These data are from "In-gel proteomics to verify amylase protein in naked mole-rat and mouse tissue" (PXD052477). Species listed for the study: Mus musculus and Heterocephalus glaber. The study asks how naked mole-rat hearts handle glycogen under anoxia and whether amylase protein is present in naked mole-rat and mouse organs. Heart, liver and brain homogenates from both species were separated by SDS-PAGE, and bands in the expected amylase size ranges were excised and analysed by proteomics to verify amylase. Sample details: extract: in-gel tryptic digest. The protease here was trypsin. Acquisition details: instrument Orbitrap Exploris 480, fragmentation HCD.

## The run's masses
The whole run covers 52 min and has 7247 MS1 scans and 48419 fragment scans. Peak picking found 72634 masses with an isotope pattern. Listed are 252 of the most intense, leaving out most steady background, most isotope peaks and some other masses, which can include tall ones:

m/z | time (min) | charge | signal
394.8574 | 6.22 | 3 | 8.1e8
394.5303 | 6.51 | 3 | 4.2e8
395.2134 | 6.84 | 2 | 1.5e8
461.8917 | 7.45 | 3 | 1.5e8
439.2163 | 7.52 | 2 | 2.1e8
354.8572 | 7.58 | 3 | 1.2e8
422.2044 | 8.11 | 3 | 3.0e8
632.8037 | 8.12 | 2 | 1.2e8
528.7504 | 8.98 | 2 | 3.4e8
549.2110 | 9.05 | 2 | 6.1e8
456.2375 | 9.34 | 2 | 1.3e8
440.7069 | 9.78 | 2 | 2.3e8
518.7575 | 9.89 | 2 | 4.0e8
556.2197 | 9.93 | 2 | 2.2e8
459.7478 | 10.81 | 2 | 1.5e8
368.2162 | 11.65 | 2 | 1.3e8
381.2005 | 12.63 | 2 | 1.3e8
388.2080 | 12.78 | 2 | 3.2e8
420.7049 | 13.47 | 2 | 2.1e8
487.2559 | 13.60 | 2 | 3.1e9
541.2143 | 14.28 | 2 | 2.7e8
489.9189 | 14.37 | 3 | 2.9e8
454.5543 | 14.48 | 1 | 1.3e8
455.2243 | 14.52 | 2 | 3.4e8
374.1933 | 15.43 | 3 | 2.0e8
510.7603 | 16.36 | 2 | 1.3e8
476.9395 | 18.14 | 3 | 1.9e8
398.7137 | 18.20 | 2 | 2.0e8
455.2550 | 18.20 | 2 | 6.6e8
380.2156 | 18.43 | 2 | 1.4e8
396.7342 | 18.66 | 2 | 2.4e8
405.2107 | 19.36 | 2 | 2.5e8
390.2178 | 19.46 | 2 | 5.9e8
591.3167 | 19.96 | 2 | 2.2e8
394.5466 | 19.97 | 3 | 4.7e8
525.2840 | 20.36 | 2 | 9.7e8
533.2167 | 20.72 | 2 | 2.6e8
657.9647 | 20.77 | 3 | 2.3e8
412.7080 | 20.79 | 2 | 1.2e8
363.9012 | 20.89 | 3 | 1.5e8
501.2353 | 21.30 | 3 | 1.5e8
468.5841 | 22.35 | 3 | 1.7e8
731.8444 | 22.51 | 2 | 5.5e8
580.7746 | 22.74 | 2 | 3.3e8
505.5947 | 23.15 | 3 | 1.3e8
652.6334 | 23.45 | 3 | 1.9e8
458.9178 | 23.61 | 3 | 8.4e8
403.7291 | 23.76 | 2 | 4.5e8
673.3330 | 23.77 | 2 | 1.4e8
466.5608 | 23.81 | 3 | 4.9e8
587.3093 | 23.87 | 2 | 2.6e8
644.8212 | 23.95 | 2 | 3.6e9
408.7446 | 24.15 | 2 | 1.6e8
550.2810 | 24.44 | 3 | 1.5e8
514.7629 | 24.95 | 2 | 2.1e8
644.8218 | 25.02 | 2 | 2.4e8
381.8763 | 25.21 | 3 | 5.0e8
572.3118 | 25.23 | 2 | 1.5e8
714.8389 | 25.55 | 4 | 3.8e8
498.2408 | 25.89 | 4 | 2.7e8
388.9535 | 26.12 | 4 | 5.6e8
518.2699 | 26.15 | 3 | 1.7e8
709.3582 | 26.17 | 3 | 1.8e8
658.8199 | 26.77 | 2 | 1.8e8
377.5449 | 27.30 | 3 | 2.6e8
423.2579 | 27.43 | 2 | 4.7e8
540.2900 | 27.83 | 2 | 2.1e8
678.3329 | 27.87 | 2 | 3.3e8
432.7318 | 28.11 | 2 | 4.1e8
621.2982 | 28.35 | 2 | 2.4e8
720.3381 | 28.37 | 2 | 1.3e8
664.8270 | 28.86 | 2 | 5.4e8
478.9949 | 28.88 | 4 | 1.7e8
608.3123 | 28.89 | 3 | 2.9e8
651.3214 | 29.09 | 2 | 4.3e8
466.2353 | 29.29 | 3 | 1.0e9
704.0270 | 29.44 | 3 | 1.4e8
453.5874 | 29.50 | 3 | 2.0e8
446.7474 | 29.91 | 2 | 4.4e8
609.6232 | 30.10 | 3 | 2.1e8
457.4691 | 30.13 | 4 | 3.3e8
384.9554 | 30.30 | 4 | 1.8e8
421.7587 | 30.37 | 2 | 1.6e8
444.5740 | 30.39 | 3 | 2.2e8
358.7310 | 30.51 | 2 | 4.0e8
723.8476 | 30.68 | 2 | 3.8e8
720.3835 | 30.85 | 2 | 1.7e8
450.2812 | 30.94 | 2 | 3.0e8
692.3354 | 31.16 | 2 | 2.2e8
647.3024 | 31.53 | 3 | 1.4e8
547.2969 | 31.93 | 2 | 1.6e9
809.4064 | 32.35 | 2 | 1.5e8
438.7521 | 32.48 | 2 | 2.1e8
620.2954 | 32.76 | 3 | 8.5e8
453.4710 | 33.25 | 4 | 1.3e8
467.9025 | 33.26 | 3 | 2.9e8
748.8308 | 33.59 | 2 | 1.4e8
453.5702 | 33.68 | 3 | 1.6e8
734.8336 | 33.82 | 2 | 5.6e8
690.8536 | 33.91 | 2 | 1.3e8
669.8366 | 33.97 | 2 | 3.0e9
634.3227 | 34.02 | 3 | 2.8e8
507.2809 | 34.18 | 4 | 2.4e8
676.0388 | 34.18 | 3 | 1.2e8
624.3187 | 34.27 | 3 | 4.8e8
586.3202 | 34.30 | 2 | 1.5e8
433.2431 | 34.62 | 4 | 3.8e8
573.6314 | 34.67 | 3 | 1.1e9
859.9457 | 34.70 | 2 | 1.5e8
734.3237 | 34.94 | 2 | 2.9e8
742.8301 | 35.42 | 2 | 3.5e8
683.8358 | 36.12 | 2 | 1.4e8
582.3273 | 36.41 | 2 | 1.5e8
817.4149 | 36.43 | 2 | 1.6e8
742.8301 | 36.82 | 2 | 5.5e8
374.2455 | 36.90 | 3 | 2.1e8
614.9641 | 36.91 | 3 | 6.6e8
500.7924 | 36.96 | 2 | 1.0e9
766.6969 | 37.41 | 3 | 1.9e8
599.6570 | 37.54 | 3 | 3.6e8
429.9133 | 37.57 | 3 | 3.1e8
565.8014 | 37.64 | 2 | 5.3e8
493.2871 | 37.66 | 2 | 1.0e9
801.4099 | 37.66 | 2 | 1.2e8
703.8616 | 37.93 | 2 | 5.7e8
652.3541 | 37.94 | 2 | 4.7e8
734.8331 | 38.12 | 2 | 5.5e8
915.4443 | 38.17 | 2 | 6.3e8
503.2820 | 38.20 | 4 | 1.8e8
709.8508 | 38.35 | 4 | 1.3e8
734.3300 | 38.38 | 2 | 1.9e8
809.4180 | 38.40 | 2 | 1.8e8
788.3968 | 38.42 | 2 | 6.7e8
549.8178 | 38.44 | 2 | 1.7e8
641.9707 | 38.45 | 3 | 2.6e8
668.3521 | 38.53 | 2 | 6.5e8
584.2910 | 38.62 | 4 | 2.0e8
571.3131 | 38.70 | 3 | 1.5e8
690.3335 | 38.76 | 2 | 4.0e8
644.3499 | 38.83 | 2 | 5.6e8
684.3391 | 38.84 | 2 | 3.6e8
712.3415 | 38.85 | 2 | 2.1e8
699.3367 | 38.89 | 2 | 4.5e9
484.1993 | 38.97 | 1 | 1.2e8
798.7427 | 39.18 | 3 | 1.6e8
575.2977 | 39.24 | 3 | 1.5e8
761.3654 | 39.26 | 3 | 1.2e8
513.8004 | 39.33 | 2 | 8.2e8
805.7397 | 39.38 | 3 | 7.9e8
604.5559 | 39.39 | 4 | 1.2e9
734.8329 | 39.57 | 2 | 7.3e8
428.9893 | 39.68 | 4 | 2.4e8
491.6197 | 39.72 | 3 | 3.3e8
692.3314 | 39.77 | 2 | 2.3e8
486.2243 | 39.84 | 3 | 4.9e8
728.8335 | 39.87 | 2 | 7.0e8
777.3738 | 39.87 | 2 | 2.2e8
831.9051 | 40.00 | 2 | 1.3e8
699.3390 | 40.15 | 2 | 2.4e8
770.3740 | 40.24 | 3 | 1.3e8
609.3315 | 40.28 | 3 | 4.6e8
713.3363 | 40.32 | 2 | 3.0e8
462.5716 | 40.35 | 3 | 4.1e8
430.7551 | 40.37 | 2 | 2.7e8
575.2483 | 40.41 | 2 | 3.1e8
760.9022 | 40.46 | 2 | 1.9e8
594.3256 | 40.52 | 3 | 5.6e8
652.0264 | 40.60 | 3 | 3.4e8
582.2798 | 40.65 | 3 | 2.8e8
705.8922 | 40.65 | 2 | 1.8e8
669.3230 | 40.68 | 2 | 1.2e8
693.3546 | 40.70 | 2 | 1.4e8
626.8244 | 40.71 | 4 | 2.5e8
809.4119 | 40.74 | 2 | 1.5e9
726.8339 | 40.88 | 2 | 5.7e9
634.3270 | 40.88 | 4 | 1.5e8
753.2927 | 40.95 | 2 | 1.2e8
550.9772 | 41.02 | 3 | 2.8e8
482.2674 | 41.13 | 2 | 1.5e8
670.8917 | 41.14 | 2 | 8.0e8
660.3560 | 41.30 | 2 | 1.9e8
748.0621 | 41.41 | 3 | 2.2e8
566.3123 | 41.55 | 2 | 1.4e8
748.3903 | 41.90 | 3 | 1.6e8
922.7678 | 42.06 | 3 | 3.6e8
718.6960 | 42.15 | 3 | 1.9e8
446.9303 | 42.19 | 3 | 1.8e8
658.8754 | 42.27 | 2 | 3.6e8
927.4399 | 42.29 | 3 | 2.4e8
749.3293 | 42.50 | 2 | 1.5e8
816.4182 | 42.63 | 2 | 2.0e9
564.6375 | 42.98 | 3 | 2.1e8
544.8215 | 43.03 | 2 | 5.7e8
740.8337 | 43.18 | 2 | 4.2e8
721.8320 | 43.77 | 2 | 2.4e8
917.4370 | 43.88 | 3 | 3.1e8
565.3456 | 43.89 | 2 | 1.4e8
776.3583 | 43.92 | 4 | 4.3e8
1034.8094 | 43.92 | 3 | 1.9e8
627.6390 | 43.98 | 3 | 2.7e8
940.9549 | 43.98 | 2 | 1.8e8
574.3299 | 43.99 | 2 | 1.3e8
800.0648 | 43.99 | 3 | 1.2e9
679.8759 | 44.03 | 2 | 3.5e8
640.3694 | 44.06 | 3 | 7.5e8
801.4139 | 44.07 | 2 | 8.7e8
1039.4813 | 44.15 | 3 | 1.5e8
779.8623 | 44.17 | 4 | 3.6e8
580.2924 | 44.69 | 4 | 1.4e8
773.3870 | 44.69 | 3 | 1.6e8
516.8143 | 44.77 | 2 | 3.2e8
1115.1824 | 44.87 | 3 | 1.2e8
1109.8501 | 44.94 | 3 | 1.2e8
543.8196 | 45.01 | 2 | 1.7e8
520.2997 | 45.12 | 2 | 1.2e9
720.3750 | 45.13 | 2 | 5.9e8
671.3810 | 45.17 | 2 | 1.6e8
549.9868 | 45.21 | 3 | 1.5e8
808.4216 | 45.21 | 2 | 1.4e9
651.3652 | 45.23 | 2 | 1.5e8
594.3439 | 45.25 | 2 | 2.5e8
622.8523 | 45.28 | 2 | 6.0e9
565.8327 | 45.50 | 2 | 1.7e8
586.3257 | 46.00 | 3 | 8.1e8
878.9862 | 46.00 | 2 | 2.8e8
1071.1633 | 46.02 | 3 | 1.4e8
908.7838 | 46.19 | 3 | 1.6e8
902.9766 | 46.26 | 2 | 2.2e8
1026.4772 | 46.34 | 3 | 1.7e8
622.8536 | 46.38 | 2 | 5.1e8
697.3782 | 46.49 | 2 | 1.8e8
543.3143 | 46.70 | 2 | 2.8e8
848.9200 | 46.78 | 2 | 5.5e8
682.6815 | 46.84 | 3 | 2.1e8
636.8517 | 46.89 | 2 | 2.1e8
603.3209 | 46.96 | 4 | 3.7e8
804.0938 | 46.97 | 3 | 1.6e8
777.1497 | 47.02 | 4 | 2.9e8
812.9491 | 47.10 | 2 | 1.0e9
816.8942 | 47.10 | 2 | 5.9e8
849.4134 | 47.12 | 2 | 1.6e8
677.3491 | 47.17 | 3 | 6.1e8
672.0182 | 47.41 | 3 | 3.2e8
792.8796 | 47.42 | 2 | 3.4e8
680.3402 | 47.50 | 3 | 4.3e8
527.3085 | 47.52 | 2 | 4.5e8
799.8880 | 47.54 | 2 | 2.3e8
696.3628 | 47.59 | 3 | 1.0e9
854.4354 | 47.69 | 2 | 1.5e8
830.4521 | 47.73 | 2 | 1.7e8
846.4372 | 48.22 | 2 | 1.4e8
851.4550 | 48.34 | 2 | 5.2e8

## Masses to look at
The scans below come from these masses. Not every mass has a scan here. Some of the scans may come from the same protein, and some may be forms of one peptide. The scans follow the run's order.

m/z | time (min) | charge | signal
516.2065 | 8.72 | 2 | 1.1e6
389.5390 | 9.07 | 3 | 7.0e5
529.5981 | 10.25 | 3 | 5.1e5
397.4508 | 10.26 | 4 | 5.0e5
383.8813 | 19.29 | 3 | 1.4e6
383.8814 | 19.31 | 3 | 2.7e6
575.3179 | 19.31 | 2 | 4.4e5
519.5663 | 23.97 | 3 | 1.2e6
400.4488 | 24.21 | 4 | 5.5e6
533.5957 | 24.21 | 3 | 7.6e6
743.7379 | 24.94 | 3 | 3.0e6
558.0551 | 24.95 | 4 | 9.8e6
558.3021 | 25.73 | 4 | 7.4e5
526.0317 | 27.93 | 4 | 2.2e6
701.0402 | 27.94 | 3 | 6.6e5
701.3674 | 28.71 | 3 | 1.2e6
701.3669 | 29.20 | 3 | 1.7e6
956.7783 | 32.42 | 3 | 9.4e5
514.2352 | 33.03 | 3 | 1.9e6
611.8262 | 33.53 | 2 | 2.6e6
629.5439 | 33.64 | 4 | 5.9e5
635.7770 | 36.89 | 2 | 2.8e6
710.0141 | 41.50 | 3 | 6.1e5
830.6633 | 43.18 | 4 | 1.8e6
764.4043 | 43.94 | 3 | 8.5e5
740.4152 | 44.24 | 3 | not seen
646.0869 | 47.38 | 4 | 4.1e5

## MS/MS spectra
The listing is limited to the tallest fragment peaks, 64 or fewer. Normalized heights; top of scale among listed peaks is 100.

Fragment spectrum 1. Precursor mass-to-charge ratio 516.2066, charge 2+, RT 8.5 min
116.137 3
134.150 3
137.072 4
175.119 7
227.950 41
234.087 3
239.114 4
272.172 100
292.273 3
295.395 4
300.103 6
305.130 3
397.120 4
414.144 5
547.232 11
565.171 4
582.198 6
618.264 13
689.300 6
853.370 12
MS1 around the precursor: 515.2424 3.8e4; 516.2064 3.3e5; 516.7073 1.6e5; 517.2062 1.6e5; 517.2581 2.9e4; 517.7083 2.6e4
Best match: no reliable match

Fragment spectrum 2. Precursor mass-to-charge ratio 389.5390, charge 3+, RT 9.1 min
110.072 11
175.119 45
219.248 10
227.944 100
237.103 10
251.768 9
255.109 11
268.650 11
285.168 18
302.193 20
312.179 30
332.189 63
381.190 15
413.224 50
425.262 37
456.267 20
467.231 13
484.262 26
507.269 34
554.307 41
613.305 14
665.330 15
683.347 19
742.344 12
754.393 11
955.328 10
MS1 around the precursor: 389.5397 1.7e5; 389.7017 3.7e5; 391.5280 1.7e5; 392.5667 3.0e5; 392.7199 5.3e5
Best match: RAGQAEELHR
Probability: 0.99
Source protein: Reticulocalbin-2 (Rcn2, A0AAX6QFB4, Heterocephalus glaber)
Annotation:
110.072 imm(H)
175.119 y_1
268.650 y_4-H2O++
285.168 b_3
312.179 y_2
413.224 b_4
425.262 y_3
456.267 a_5
467.231 b_5-NH3
484.262 b_5
554.307 y_4
613.305 b_6
665.330 y_5-H2O
683.347 y_5
742.344 b_7
754.393 y_6

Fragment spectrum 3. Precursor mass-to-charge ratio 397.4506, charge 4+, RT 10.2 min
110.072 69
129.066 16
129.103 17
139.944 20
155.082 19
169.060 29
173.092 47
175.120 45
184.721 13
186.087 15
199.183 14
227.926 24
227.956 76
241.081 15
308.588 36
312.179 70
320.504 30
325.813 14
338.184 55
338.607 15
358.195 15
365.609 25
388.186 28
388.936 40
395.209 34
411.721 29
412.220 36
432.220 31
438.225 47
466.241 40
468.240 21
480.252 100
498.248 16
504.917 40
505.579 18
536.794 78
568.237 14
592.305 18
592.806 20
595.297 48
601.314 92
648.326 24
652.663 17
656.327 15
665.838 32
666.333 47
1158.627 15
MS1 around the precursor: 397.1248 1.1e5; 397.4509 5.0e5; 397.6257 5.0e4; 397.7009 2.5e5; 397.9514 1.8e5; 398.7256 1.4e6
Best match: GQAEELHRAPGEHR
Probability: 0.99
Source protein: Reticulocalbin-2 (Rcn2, A0AAX6QFB4, Heterocephalus glaber)
Annotation:
110.072 imm(H)
155.082 int. PG
169.060 b_2-NH3
175.120 y_1
186.087 b_2
312.179 y_2
320.504 y_8+++
358.195 y_9+++
411.721 y_7++
480.252 y_8++
498.248 y_4
536.794 y_9++
592.305 y_10-H2O++
592.806 y_10-NH3++
595.297 y_5
601.314 y_10++
648.326 y_6-H2O
665.838 y_11++
666.333 y_6

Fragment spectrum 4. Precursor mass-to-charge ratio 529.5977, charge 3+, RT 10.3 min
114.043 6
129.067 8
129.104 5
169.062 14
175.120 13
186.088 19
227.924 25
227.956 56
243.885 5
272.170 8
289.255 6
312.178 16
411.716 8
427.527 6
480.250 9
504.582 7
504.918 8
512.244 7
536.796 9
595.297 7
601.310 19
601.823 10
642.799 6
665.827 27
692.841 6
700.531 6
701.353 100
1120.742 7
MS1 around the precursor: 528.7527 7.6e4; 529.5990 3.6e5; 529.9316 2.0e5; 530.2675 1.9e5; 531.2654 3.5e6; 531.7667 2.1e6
Same neutral mass as scan 3, at another charge and at about the same time. The peaks in common include that scan's y_1, y_2, y_5, y_7++, y_8++, y_9++, y_10++ and y_11++.
Best match: GQAEELHRAPGEHR
Probability: 0.99
Source protein: Reticulocalbin-2 (Rcn2, A0AAX6QFB4, Heterocephalus glaber)
Annotation:
169.062 b_2-NH3
175.120 y_1
186.088 b_2
312.178 y_2
411.716 y_7++
480.250 y_8++
536.796 y_9++
595.297 y_5
601.310 y_10++
665.827 y_11++
692.841 y_12-NH3++
701.353 y_12++

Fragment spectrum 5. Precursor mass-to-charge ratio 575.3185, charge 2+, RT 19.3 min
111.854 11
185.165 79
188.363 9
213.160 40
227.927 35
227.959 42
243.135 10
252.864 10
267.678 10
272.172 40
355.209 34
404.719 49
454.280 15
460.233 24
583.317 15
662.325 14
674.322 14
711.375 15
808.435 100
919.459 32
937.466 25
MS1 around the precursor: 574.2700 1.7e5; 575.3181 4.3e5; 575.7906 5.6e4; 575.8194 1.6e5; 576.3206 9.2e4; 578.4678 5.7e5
Best match: VIEPQEVHAK
Probability: 0.99
Source protein: Methanethiol oxidase (SELENBP1, A0A0P6IX83, Heterocephalus glaber)
Annotation:
185.165 a_2
213.160 b_2
243.135 int. IE
355.209 y_3
404.719 y_7++
454.280 y_4
460.233 y_8-H2O++
583.317 y_5
662.325 int. PQEVHA
711.375 y_6
808.435 y_7
919.459 y_8-H2O
937.466 y_8

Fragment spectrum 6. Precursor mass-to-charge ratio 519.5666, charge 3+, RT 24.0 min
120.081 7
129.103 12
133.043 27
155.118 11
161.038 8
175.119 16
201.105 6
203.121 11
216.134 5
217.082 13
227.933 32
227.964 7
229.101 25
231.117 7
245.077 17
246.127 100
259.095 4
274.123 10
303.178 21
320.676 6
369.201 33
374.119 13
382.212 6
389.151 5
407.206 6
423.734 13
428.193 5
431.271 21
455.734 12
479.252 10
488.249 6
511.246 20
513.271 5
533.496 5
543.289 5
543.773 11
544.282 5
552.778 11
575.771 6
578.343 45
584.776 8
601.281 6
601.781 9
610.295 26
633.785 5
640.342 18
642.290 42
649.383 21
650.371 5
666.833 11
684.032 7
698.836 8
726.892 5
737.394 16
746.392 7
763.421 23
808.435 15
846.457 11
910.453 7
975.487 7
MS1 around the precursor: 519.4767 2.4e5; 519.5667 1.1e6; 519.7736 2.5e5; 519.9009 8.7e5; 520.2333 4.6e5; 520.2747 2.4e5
Best match: C[+57.0215]LDEEM[+15.9949]NAFKQR
Probability: 0.99
Source protein: Septin-6 (Septin6, Q9R1T4, Mus musculus)
Annotation:
120.081 imm(F)
133.043 a_1
175.119 y_1
217.082 int. DE-CO
245.077 int. DE
246.127 a_2
259.095 int. EE
274.123 b_2
303.178 y_2
374.119 int. DEE
382.212 y_6++
389.151 b_3
423.734 y_7-CH4SO++
431.271 y_3
455.734 y_7++
511.246 y_8-H2O++
552.778 y_9-CH4SO++
575.771 y_9-H2O++
578.343 y_4
584.776 y_9++
610.295 y_10-CH4SO++
633.785 y_10-NH3++
642.290 y_10++
649.383 y_5
666.833 y_11-CH4SO++
698.836 y_11++
746.392 y_6-NH3
763.421 y_6
846.457 y_7-CH4SO
910.453 y_7

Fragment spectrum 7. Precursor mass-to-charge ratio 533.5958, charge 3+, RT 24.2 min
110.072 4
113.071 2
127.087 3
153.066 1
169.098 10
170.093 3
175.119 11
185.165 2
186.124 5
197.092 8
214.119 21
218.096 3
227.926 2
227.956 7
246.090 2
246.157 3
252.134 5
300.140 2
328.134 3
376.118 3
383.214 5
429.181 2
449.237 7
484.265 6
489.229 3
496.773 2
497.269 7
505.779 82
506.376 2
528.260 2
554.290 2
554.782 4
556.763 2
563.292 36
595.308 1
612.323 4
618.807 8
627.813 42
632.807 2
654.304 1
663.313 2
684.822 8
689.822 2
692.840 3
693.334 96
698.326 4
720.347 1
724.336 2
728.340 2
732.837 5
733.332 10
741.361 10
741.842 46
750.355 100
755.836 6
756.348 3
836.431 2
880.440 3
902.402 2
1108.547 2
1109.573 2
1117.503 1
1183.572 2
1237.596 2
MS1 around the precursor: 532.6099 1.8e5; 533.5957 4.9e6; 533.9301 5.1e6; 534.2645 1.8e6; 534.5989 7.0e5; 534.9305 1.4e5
Best match: VNMEDLREQTHAR
Probability: 0.99
Source protein: Septin-6 (Septin6, Q9R1T4, Mus musculus)
Annotation:
110.072 imm(H)
175.119 y_1
186.124 a_2
197.092 b_2-NH3
214.119 b_2
218.096 int. NM-CO
246.090 int. NM
246.157 y_2
328.134 b_3-NH3
376.118 int. MED
383.214 y_3
449.237 y_7++
484.265 y_4
496.773 y_8-H2O++
497.269 y_8-NH3++
505.779 y_8++
554.290 y_9-H2O++
554.782 y_9-NH3++
563.292 y_9++
612.323 y_5
618.807 y_10-H2O++
627.813 y_10++
684.822 y_11-NH3++
693.334 y_11++
724.336 y_6-NH3
741.361 y_6
741.842 y_12-NH3++
750.355 y_12++
880.440 y_7-NH3
1108.547 y_9-NH3
1237.596 y_10-NH3

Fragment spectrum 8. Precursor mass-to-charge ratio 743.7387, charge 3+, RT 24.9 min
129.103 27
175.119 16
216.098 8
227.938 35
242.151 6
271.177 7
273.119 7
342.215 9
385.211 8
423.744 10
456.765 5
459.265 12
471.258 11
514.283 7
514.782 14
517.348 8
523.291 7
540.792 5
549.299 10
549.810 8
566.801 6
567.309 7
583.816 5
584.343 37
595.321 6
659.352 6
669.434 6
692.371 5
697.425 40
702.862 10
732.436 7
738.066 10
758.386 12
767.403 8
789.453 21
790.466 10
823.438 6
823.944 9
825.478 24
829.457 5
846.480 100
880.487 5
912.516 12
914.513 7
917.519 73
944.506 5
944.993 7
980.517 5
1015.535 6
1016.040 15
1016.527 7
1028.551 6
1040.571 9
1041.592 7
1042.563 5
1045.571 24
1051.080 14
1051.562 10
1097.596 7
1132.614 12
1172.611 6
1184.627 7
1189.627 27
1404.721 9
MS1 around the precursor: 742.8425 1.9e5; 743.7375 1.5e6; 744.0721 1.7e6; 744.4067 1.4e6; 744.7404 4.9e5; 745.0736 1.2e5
Best match: KAAAELLQSQGSQAGGSQTLKR
Probability: 0.99
Source protein: Septin-6 (Septin6, Q9R1T4, Mus musculus)
Annotation:
175.119 y_1
216.098 int. QS
242.151 int. LQ
271.177 b_3
273.119 int. SQG
342.215 b_4
385.211 int. AAEL
423.744 y_8++
456.765 b_9++
459.265 y_9++
471.258 b_5
514.283 y_10-H2O++
514.782 y_10-NH3++
517.348 y_4
523.291 y_10++
540.792 b_11-NH3++
549.299 b_11++
566.801 y_11++
567.309 b_6-NH3
583.816 b_12-H2O++
584.343 b_6
595.321 y_12++
659.352 y_13++
669.434 a_7
692.371 b_14++
697.425 b_7
702.862 y_14++
732.436 y_6
738.066 precursor-NH3+++
758.386 y_15-NH3++
789.453 y_7
823.438 y_16++
823.944 y_16++ isotope
825.478 b_8
829.457 y_8-NH3
846.480 y_8
912.516 b_9
917.519 y_9
944.506 y_18++
1015.535 y_20++
1016.040 y_20++ isotope
1028.551 y_10-NH3
1040.571 b_10
1045.571 y_10
1097.596 b_11
1132.614 y_11
1172.611 y_12-NH3
1184.627 b_12
1189.627 y_12
1404.721 y_14

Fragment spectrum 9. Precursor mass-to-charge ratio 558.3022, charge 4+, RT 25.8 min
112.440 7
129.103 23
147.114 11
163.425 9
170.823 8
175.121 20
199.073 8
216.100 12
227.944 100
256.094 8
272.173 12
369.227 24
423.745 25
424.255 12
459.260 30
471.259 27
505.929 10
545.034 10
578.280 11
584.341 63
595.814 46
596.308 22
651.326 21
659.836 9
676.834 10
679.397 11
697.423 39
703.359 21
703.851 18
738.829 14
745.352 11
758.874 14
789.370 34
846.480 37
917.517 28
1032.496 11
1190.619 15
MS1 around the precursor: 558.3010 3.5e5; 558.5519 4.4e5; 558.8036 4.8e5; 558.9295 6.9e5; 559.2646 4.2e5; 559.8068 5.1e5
Compared with scan 8, the neutral mass is about 0.99 Da heavier. The peaks in common include that scan's b_5, b_6, b_7, y_1, y_8, y_8++, y_9 and y_9++. Shifted by that mass, divided by the ion's charge: scan 8's y_12 to 1190.619, y_12++ to 595.814, y_13++ to 659.836, y_14++ to 703.359.
Best match: KAAAELLQSQGSQ[+0.9840]AGGSQTLKR
Probability: 0.85
Runners-up: other [0.15]
Source protein: Septin-6 (Septin6, Q9R1T4, Mus musculus)
Annotation:
175.121 y_1
216.100 int. QS
423.745 y_8++
459.260 y_9++
471.259 b_5
584.341 b_6
595.814 y_12++
651.326 y_13-NH3++
659.836 y_13++
697.423 b_7
703.359 y_14++
758.874 y_15-NH3++
846.480 y_8
917.517 y_9
1190.619 y_12

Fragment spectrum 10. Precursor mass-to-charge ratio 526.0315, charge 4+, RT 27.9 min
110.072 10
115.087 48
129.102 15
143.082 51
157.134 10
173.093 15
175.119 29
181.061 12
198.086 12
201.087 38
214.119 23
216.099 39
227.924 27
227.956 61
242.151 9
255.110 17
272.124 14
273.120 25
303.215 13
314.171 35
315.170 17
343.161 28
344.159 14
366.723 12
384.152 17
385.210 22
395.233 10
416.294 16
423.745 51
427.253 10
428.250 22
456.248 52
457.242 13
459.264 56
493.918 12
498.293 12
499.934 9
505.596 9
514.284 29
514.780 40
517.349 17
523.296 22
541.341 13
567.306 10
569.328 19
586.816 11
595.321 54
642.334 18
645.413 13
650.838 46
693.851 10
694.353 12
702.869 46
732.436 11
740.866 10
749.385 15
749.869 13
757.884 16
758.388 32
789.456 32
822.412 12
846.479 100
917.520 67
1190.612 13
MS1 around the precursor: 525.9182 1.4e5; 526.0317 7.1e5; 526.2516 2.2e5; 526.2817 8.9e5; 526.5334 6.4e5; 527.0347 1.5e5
Relative to scan 8, the neutral mass is about 128.10 Da lighter. Recurring here: scan 8's y_7, y_8, y_8++, y_9, y_9++, y_10++, y_12++ and y_14++. Moved by the same mass: that scan's b_3 to 143.082 (b_2 here), b_4 to 214.119 (b_3 here), b_5 to 343.161 (b_4 here), b_6 to 456.248 (b_5 here), b_7 to 569.328 (b_6 here).
Best match: AAAELLQSQGSQAGGSQTLKR
Probability: 0.99
Source protein: Septin-6 (Septin6, Q9R1T4, Mus musculus)
Annotation:
115.087 a_2
143.082 b_2
173.093 int. AE-CO
175.119 y_1
198.086 int. QS-H2O
201.087 int. AE
214.119 b_3
216.099 int. QS
242.151 int. LQ
255.110 int. SQG-H2O
272.124 int. AAE
273.120 int. SQG
303.215 y_2
314.171 int. AEL
315.170 a_4
343.161 b_4
344.159 int. QSQ
366.723 y_6++
385.210 int. AAEL
395.233 y_7++
416.294 y_3
423.745 y_8++
428.250 a_5
456.248 b_5
457.242 int. LQSQ
459.264 y_9++
514.284 y_10-H2O++
514.780 y_10-NH3++
517.349 y_4
523.296 y_10++
569.328 b_6
586.816 y_12-NH3++
595.321 y_12++
645.413 y_5
650.838 y_13-NH3++
693.851 y_14-H2O++
694.353 y_14-NH3++
702.869 y_14++
732.436 y_6
757.884 y_15-H2O++
758.388 y_15-NH3++
789.456 y_7
846.479 y_8
917.520 y_9

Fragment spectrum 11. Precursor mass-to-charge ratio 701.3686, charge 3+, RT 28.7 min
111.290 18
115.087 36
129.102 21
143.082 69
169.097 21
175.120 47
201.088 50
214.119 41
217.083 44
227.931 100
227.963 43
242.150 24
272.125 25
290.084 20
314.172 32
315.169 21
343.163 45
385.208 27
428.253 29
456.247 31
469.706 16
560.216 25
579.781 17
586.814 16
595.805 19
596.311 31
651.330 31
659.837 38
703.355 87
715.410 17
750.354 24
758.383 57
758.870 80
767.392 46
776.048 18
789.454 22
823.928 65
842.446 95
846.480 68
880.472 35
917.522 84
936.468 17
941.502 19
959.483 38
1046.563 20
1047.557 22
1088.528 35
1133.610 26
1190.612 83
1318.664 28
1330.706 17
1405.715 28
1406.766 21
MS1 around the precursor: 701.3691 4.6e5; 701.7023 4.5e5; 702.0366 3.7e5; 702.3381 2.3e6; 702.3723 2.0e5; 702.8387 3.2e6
Compared with scan 10, this peptide measures about 0.99 Da heavier. Shared peaks include that scan's b_2, b_3, b_4, b_5, y_1, y_7, y_8 and y_9. Moved by the same mass, divided by the ion's charge: scan 10's y_12++ to 595.805, y_14++ to 703.355.
Best match: AAAELLQSQGSQ[+0.9840]AGGSQTLKR
Probability: 0.99
Source protein: Septin-6 (Septin6, Q9R1T4, Mus musculus)
Annotation:
115.087 a_2
143.082 b_2
175.120 y_1
201.088 int. AE
214.119 b_3
217.083 int. SQ[+0.9840]
242.150 int. LQ
272.125 int. AAE
314.172 int. AEL
315.169 a_4
343.163 b_4
385.208 int. AAEL
428.253 a_5
456.247 b_5
586.814 y_12-H2O++
595.805 y_12++
651.330 y_13-NH3++
659.837 y_13++
703.355 y_14++
715.410 y_6-NH3
758.383 y_15-H2O++
758.870 y_15-NH3++
767.392 y_15++
789.454 y_7
823.928 y_16++
846.480 y_8
880.472 y_17++
917.522 y_9
936.468 y_18-NH3++
1046.563 y_10
1047.557 y_10 isotope
1133.610 y_11
1190.612 y_12
1318.664 y_13
1405.715 y_14

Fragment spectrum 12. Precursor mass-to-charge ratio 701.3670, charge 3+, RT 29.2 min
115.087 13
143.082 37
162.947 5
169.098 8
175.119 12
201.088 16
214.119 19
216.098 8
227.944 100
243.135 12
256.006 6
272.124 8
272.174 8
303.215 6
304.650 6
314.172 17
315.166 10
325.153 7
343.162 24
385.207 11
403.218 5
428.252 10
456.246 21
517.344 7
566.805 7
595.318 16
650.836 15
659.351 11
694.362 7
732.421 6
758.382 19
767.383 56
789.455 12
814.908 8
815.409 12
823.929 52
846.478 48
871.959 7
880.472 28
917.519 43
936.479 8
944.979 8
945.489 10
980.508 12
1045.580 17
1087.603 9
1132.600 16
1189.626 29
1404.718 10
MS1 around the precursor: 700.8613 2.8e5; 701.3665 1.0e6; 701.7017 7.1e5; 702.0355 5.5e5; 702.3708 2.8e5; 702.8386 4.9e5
The same precursor as scan 11. A modification may sit on another residue here, which would move the fragments between the two sites. Recurring here: scan 11's b_5, y_1, y_7, y_8, y_9, y_15++, y_16++ and y_17++.
Best match: AAAELLQ[+0.9840]SQGSQAGGSQTLKR
Probability: 0.95
Source protein: Septin-6 (Septin6, Q9R1T4, Mus musculus)
Annotation:
115.087 a_2
143.082 b_2
175.119 y_1
201.088 int. AE
214.119 b_3
216.098 int. SQ
243.135 int. EL
272.124 int. AAE
303.215 y_2
314.172 int. AEL
315.166 a_4
325.153 b_4-H2O
343.162 b_4
385.207 int. AAEL
428.252 a_5
456.246 b_5
517.344 y_4
566.805 y_11++
595.318 y_12++
650.836 y_13-NH3++
659.351 y_13++
758.382 y_15-H2O++
767.383 y_15++
789.455 y_7
814.908 y_16-H2O++
815.409 y_16-NH3++
823.929 y_16++
846.478 y_8
871.959 y_17-NH3++
880.472 y_17++
917.519 y_9
936.479 y_18-NH3++
944.979 y_18++
980.508 y_19++
1045.580 y_10
1132.600 y_11
1189.626 y_12
1404.718 y_14

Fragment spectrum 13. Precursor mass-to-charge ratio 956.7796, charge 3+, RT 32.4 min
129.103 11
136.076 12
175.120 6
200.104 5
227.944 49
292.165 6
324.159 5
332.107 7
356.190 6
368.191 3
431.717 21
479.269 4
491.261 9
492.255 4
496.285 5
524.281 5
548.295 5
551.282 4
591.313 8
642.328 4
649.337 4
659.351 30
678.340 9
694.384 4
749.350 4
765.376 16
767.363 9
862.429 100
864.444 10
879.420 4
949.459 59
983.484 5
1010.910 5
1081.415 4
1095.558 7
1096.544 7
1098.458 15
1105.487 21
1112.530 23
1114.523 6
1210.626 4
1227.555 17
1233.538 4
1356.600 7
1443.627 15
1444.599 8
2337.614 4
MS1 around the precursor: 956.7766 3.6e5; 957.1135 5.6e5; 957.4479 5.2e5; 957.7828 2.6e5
Best match: YKAQPAPPELNSESEDYSPSSSETVR
Probability: 0.99
Source protein: Serine/threonine-protein kinase DCLK1 (Dclk1, Q9JLM8, Mus musculus)
Annotation:
136.076 imm(Y)
175.120 y_1
200.104 int. AQ
292.165 b_2
332.107 int. SED
368.191 int. AQPA
431.717 y_8++
491.261 b_4
548.295 b_10++
551.282 int. PPELN
591.313 y_5
642.328 b_6-NH3
659.351 b_6
678.340 y_6
765.376 y_7
862.429 y_8
949.459 y_9
1105.487 y_20++
1112.530 y_10
1227.555 y_11
1356.600 y_12
1443.627 y_13

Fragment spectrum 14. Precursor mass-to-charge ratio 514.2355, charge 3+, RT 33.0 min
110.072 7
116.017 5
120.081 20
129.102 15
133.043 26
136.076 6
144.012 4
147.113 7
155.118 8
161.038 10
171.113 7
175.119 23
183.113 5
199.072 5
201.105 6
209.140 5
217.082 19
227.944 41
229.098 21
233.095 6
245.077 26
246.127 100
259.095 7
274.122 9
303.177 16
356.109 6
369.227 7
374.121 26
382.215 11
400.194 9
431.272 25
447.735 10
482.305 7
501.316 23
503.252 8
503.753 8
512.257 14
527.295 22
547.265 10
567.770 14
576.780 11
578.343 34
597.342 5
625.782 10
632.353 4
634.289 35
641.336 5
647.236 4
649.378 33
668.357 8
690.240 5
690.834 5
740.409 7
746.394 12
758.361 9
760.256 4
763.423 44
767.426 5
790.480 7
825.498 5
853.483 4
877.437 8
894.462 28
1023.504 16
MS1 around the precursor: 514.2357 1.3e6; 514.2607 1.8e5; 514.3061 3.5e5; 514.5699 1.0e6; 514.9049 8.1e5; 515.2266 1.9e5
Compared with scan 6, the neutral mass is about 15.99 Da lighter. The peaks in common include that scan's b_2, y_1, y_2, y_3, y_4, y_5, y_6 and y_6++. Shifted by that mass, divided by the ion's charge: that scan's y_7 to 894.462, y_7++ to 447.735, y_9++ to 576.780, y_10++ to 634.289, y_11++ to 690.834.
Best match: C[+57.0215]LDEEMNAFKQR
Probability: 0.99
Source protein: Septin-6 (Septin6, Q9R1T4, Mus musculus)
Annotation:
120.081 imm(F)
133.043 a_1
175.119 y_1
217.082 int. DE-CO
245.077 int. DE
246.127 a_2
259.095 int. EE
274.122 b_2
303.177 y_2
356.109 int. DEE-H2O
374.121 int. DEE
382.215 y_6++
431.272 y_3
447.735 y_7++
503.252 y_8-H2O++
503.753 y_8-H2O++ isotope
512.257 y_8++
567.770 y_9-H2O++
576.780 y_9++
578.343 y_4
625.782 y_10-NH3++
632.353 y_5-NH3
634.289 y_10++
647.236 b_5
649.378 y_5
690.834 y_11++
746.394 y_6-NH3
763.423 y_6
877.437 y_7-NH3
894.462 y_7
1023.504 y_8

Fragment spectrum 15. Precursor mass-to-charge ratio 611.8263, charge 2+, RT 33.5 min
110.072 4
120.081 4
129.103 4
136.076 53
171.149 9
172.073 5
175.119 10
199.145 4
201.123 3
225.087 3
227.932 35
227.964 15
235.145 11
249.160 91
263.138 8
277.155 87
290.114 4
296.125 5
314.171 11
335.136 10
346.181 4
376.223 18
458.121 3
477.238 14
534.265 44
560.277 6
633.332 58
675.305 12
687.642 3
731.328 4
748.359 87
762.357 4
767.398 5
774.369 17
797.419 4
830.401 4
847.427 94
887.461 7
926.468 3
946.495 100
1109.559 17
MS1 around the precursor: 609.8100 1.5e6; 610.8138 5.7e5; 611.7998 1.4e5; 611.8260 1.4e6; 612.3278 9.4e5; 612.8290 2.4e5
Best match: IYVVDVGSQSR
Probability: 0.99
Source protein: Methanethiol oxidase (SELENBP1, A0A0P6IX83, Heterocephalus glaber)
Annotation:
136.076 imm(Y)
171.149 int. VV-CO
175.119 y_1
199.145 int. VV
235.145 int. YV-CO
249.160 a_2
263.138 int. YV
277.155 b_2
314.171 int. VVD
376.223 b_3
477.238 y_4
534.265 y_5
633.332 y_6
731.328 y_7-NH3
748.359 y_7
830.401 y_8-NH3
847.427 y_8
946.495 y_9
1109.559 y_10
Looks chimeric with: GNYLVDVDGNR, 2+, precursor 611.30. Ions: b_2 172.073, b_3 335.136, y_3 346.181, y_5 560.277, y_6 675.305, y_8 887.461

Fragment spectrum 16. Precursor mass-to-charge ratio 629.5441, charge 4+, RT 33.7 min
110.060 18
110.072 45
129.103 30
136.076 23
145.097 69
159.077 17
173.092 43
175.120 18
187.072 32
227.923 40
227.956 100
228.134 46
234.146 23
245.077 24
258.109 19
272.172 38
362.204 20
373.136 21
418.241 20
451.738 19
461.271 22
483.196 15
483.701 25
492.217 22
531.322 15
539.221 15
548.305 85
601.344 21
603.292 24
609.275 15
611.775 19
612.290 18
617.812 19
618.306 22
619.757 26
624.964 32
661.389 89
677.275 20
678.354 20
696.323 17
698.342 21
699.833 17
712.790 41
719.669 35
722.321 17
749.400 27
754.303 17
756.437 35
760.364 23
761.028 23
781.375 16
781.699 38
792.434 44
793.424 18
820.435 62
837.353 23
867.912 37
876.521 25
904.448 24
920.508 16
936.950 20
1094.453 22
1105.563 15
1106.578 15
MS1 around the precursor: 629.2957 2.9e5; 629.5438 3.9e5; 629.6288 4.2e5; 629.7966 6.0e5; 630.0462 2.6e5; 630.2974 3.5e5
Best match: ATGEADVHFDTHEDAVAAM[+15.9949]LKDR
Probability: 0.99
Source protein: G-rich sequence factor 1 (Grsf1, Q8C5Q4, Mus musculus)
Annotation:
110.072 imm(H)
145.097 a_2
173.092 b_2
175.120 y_1
258.109 int. GEA
373.136 int. GEAD
418.241 y_3
451.738 y_8-NH3++
531.322 y_4
617.812 y_11++
678.354 y_5
719.669 y_19+++
749.400 y_6
754.303 b_14-H2O++
756.437 y_7-CH4SO
781.699 y_21+++
820.435 y_7
867.912 y_15++
1105.563 y_10
Looks chimeric with: M[+15.9949]SMKEVDEQMLSVQSK, 3+, precursor 629.30. Ions: y_2 234.146, y_3 362.204, y_4 461.271, y_5 548.305, y_6 661.389, b_6 722.321, y_7 792.434, b_7 837.353, b_9 1094.453

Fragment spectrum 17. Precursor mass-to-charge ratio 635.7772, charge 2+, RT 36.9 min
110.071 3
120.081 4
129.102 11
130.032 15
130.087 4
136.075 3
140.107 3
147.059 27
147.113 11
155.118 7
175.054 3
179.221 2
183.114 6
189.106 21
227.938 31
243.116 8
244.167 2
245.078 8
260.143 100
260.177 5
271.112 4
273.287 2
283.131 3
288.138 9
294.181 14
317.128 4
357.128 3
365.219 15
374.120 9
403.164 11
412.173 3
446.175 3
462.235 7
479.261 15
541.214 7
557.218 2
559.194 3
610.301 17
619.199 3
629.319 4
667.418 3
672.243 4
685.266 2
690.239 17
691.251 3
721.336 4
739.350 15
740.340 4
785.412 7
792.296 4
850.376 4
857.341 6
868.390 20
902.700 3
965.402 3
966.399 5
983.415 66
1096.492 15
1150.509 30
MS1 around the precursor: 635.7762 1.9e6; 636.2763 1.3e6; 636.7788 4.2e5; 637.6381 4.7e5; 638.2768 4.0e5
Best match: C[+71.0371]LDEEMNAFK
Probability: 0.90
Source protein: Septin-6 (Septin6, Q9R1T4, Mus musculus)
Annotation:
120.081 imm(F)
129.102 y_1-H2O
130.087 y_1-NH3
147.059 a_1
147.113 y_1
245.078 int. DE
260.143 a_2
288.138 b_2
294.181 y_2
317.128 int. MNA
365.219 y_3
374.120 int. DEE
403.164 b_3
462.235 y_4-NH3
479.261 y_4
610.301 y_5
721.336 y_6-H2O
739.350 y_6
792.296 b_6
850.376 y_7-H2O
868.390 y_7
965.402 y_8-H2O
983.415 y_8
1096.492 y_9

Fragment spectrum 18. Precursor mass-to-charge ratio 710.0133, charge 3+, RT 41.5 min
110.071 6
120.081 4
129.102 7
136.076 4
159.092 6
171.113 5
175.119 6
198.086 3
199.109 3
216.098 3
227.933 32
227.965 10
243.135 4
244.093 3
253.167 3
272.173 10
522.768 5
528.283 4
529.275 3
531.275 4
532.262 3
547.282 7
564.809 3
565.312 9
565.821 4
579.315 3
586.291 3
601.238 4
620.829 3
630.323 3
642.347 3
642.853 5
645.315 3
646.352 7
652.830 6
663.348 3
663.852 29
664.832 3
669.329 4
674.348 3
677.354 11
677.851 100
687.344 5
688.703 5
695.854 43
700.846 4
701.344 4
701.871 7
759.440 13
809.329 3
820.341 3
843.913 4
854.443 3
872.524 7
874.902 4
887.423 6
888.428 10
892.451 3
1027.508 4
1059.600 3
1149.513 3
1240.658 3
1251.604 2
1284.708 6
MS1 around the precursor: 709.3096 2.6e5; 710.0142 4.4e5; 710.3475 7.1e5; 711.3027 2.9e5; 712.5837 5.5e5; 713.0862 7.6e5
Best match: QDPTASEDPEWILVEKDR
Probability: 0.90
Source protein: Reticulocalbin-2 (Rcn2, A0AAX6QFB4, Heterocephalus glaber)
Annotation:
159.092 imm(W)
175.119 y_1
216.098 a_2
244.093 b_2
529.275 y_4-H2O
547.282 y_4
642.853 y_10++
646.352 y_5
759.440 y_6
843.913 y_14++
872.524 y_7
1284.708 y_10

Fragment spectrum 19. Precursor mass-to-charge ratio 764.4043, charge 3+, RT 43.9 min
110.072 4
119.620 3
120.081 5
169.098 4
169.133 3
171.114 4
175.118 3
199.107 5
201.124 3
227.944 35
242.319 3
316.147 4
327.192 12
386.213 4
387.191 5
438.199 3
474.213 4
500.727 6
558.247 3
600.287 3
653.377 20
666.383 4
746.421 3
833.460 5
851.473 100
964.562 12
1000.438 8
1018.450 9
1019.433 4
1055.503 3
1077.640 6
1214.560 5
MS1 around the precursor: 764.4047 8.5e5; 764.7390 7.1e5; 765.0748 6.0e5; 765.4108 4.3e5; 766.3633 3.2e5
Best match: ASLDSAGASGNSPVLLPTPAVGGPR
Probability: 0.90
Source protein: Rhotekin (Rtkn, Q8C6B2, Mus musculus)
Annotation:
169.098 int. PA
171.114 int. AV
175.118 y_1
199.107 int. PT
201.124 int. SL
327.192 y_7++
386.213 y_4
387.191 b_4
474.213 b_5
653.377 y_7
833.460 y_9-H2O
851.473 y_9
964.562 y_10
1000.438 b_12-H2O
1018.450 b_12
1077.640 y_11
1214.560 b_14

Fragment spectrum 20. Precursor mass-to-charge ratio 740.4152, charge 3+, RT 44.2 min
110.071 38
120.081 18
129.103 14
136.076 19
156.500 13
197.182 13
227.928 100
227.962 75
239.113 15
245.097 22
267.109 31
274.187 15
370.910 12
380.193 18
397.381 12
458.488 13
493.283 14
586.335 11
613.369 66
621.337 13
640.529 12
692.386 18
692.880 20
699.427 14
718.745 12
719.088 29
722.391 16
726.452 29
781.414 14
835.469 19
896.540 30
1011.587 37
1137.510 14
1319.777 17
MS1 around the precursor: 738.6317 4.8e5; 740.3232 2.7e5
Best match: HELIQTLPM[+15.9949]KDGLIPLEVR at M+1
Probability: 0.98
Source protein: Methanethiol oxidase (SELENBP1, A0A0P6IX83, Heterocephalus glaber)
Annotation:
110.071 imm(H)
239.113 a_2
245.097 int. PM[+15.9949]
267.109 b_2
274.187 y_2
380.193 b_3
493.283 b_4
613.369 y_5
621.337 b_5
692.386 y_12++
718.745 precursor-CH4SO+++
722.391 b_6
726.452 y_6
835.469 b_7
1011.587 y_9
1319.777 y_12-CH4SO

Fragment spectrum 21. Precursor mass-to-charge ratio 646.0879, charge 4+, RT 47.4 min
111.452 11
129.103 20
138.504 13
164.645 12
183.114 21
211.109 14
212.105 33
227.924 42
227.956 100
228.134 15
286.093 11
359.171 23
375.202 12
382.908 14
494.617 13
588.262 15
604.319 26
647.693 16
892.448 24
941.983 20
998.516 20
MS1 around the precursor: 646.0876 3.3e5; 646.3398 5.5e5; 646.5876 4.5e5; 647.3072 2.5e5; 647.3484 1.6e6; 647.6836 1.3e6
Best match: LNPNFLVDFGKEPLGPALAHEM[+15.9949]R
Probability: 0.90
Source protein: Methanethiol oxidase (SELENBP1, A0A0P6IX83, Heterocephalus glaber)
Annotation:
211.109 b_2-NH3
228.134 b_2
359.171 int. PNF
375.202 int. NFL
588.262 y_4
604.319 y_11++
892.448 y_16++
941.983 y_17++
998.516 y_18++

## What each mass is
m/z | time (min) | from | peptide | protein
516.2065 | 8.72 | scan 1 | no label | -
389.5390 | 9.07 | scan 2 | RAGQAEELHR | Rcn2
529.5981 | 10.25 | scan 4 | GQAEELHRAPGEHR | Rcn2
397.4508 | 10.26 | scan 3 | GQAEELHRAPGEHR | Rcn2
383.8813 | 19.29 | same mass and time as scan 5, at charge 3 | VIEPQEVHAK | SELENBP1
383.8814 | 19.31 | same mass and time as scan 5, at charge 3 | VIEPQEVHAK | SELENBP1
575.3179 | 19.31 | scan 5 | VIEPQEVHAK | SELENBP1
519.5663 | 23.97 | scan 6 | C[+57.0215]LDEEM[+15.9949]NAFKQR | Septin6
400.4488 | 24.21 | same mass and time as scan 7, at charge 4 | VNMEDLREQTHAR | Septin6
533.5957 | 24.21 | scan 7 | VNMEDLREQTHAR | Septin6
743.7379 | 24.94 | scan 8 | KAAAELLQSQGSQAGGSQTLKR | Septin6
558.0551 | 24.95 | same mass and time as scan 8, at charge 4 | KAAAELLQSQGSQAGGSQTLKR | Septin6
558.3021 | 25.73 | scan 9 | KAAAELLQSQGSQ[+0.9840]AGGSQTLKR | Septin6
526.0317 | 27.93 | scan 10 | AAAELLQSQGSQAGGSQTLKR | Septin6
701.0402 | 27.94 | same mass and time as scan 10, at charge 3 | AAAELLQSQGSQAGGSQTLKR | Septin6
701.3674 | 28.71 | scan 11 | AAAELLQSQGSQ[+0.9840]AGGSQTLKR | Septin6
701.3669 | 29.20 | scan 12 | AAAELLQ[+0.9840]SQGSQAGGSQTLKR | Septin6
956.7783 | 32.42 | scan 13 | YKAQPAPPELNSESEDYSPSSSETVR | Dclk1
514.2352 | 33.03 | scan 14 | C[+57.0215]LDEEMNAFKQR | Septin6
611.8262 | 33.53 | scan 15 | IYVVDVGSQSR | SELENBP1
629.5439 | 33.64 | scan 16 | ATGEADVHFDTHEDAVAAM[+15.9949]LKDR | Grsf1
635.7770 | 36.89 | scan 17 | C[+71.0371]LDEEMNAFK | Septin6
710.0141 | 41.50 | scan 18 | QDPTASEDPEWILVEKDR | Rcn2
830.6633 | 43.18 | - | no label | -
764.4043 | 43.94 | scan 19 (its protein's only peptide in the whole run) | ASLDSAGASGNSPVLLPTPAVGGPR | Rtkn (rests on one peptide)
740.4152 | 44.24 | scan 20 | HELIQTLPM[+15.9949]KDGLIPLEVR at M+1 | SELENBP1
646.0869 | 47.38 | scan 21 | LNPNFLVDFGKEPLGPALAHEM[+15.9949]R | SELENBP1

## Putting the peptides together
- Scans 2, 3, 4 and 18: 3 peptides of Reticulocalbin-2 (Rcn2, A0AAX6QFB4, Heterocephalus glaber). These scans cover residues 23-38 and 219-236 of its 319 residues.
- Scans 5, 15, 20 and 21: 4 peptides of Methanethiol oxidase (SELENBP1, A0A0P6IX83, Heterocephalus glaber). These scans cover residues 103-113, 120-129, 235-253 and 437-459 of its 471 residues.
- Scans 6, 7, 8, 9, 10, 11, 12, 14 and 17: 5 peptides of Septin-6 (Septin6, Q9R1T4, Mus musculus). These scans cover residues 281-293 and 388-421 of its 434 residues.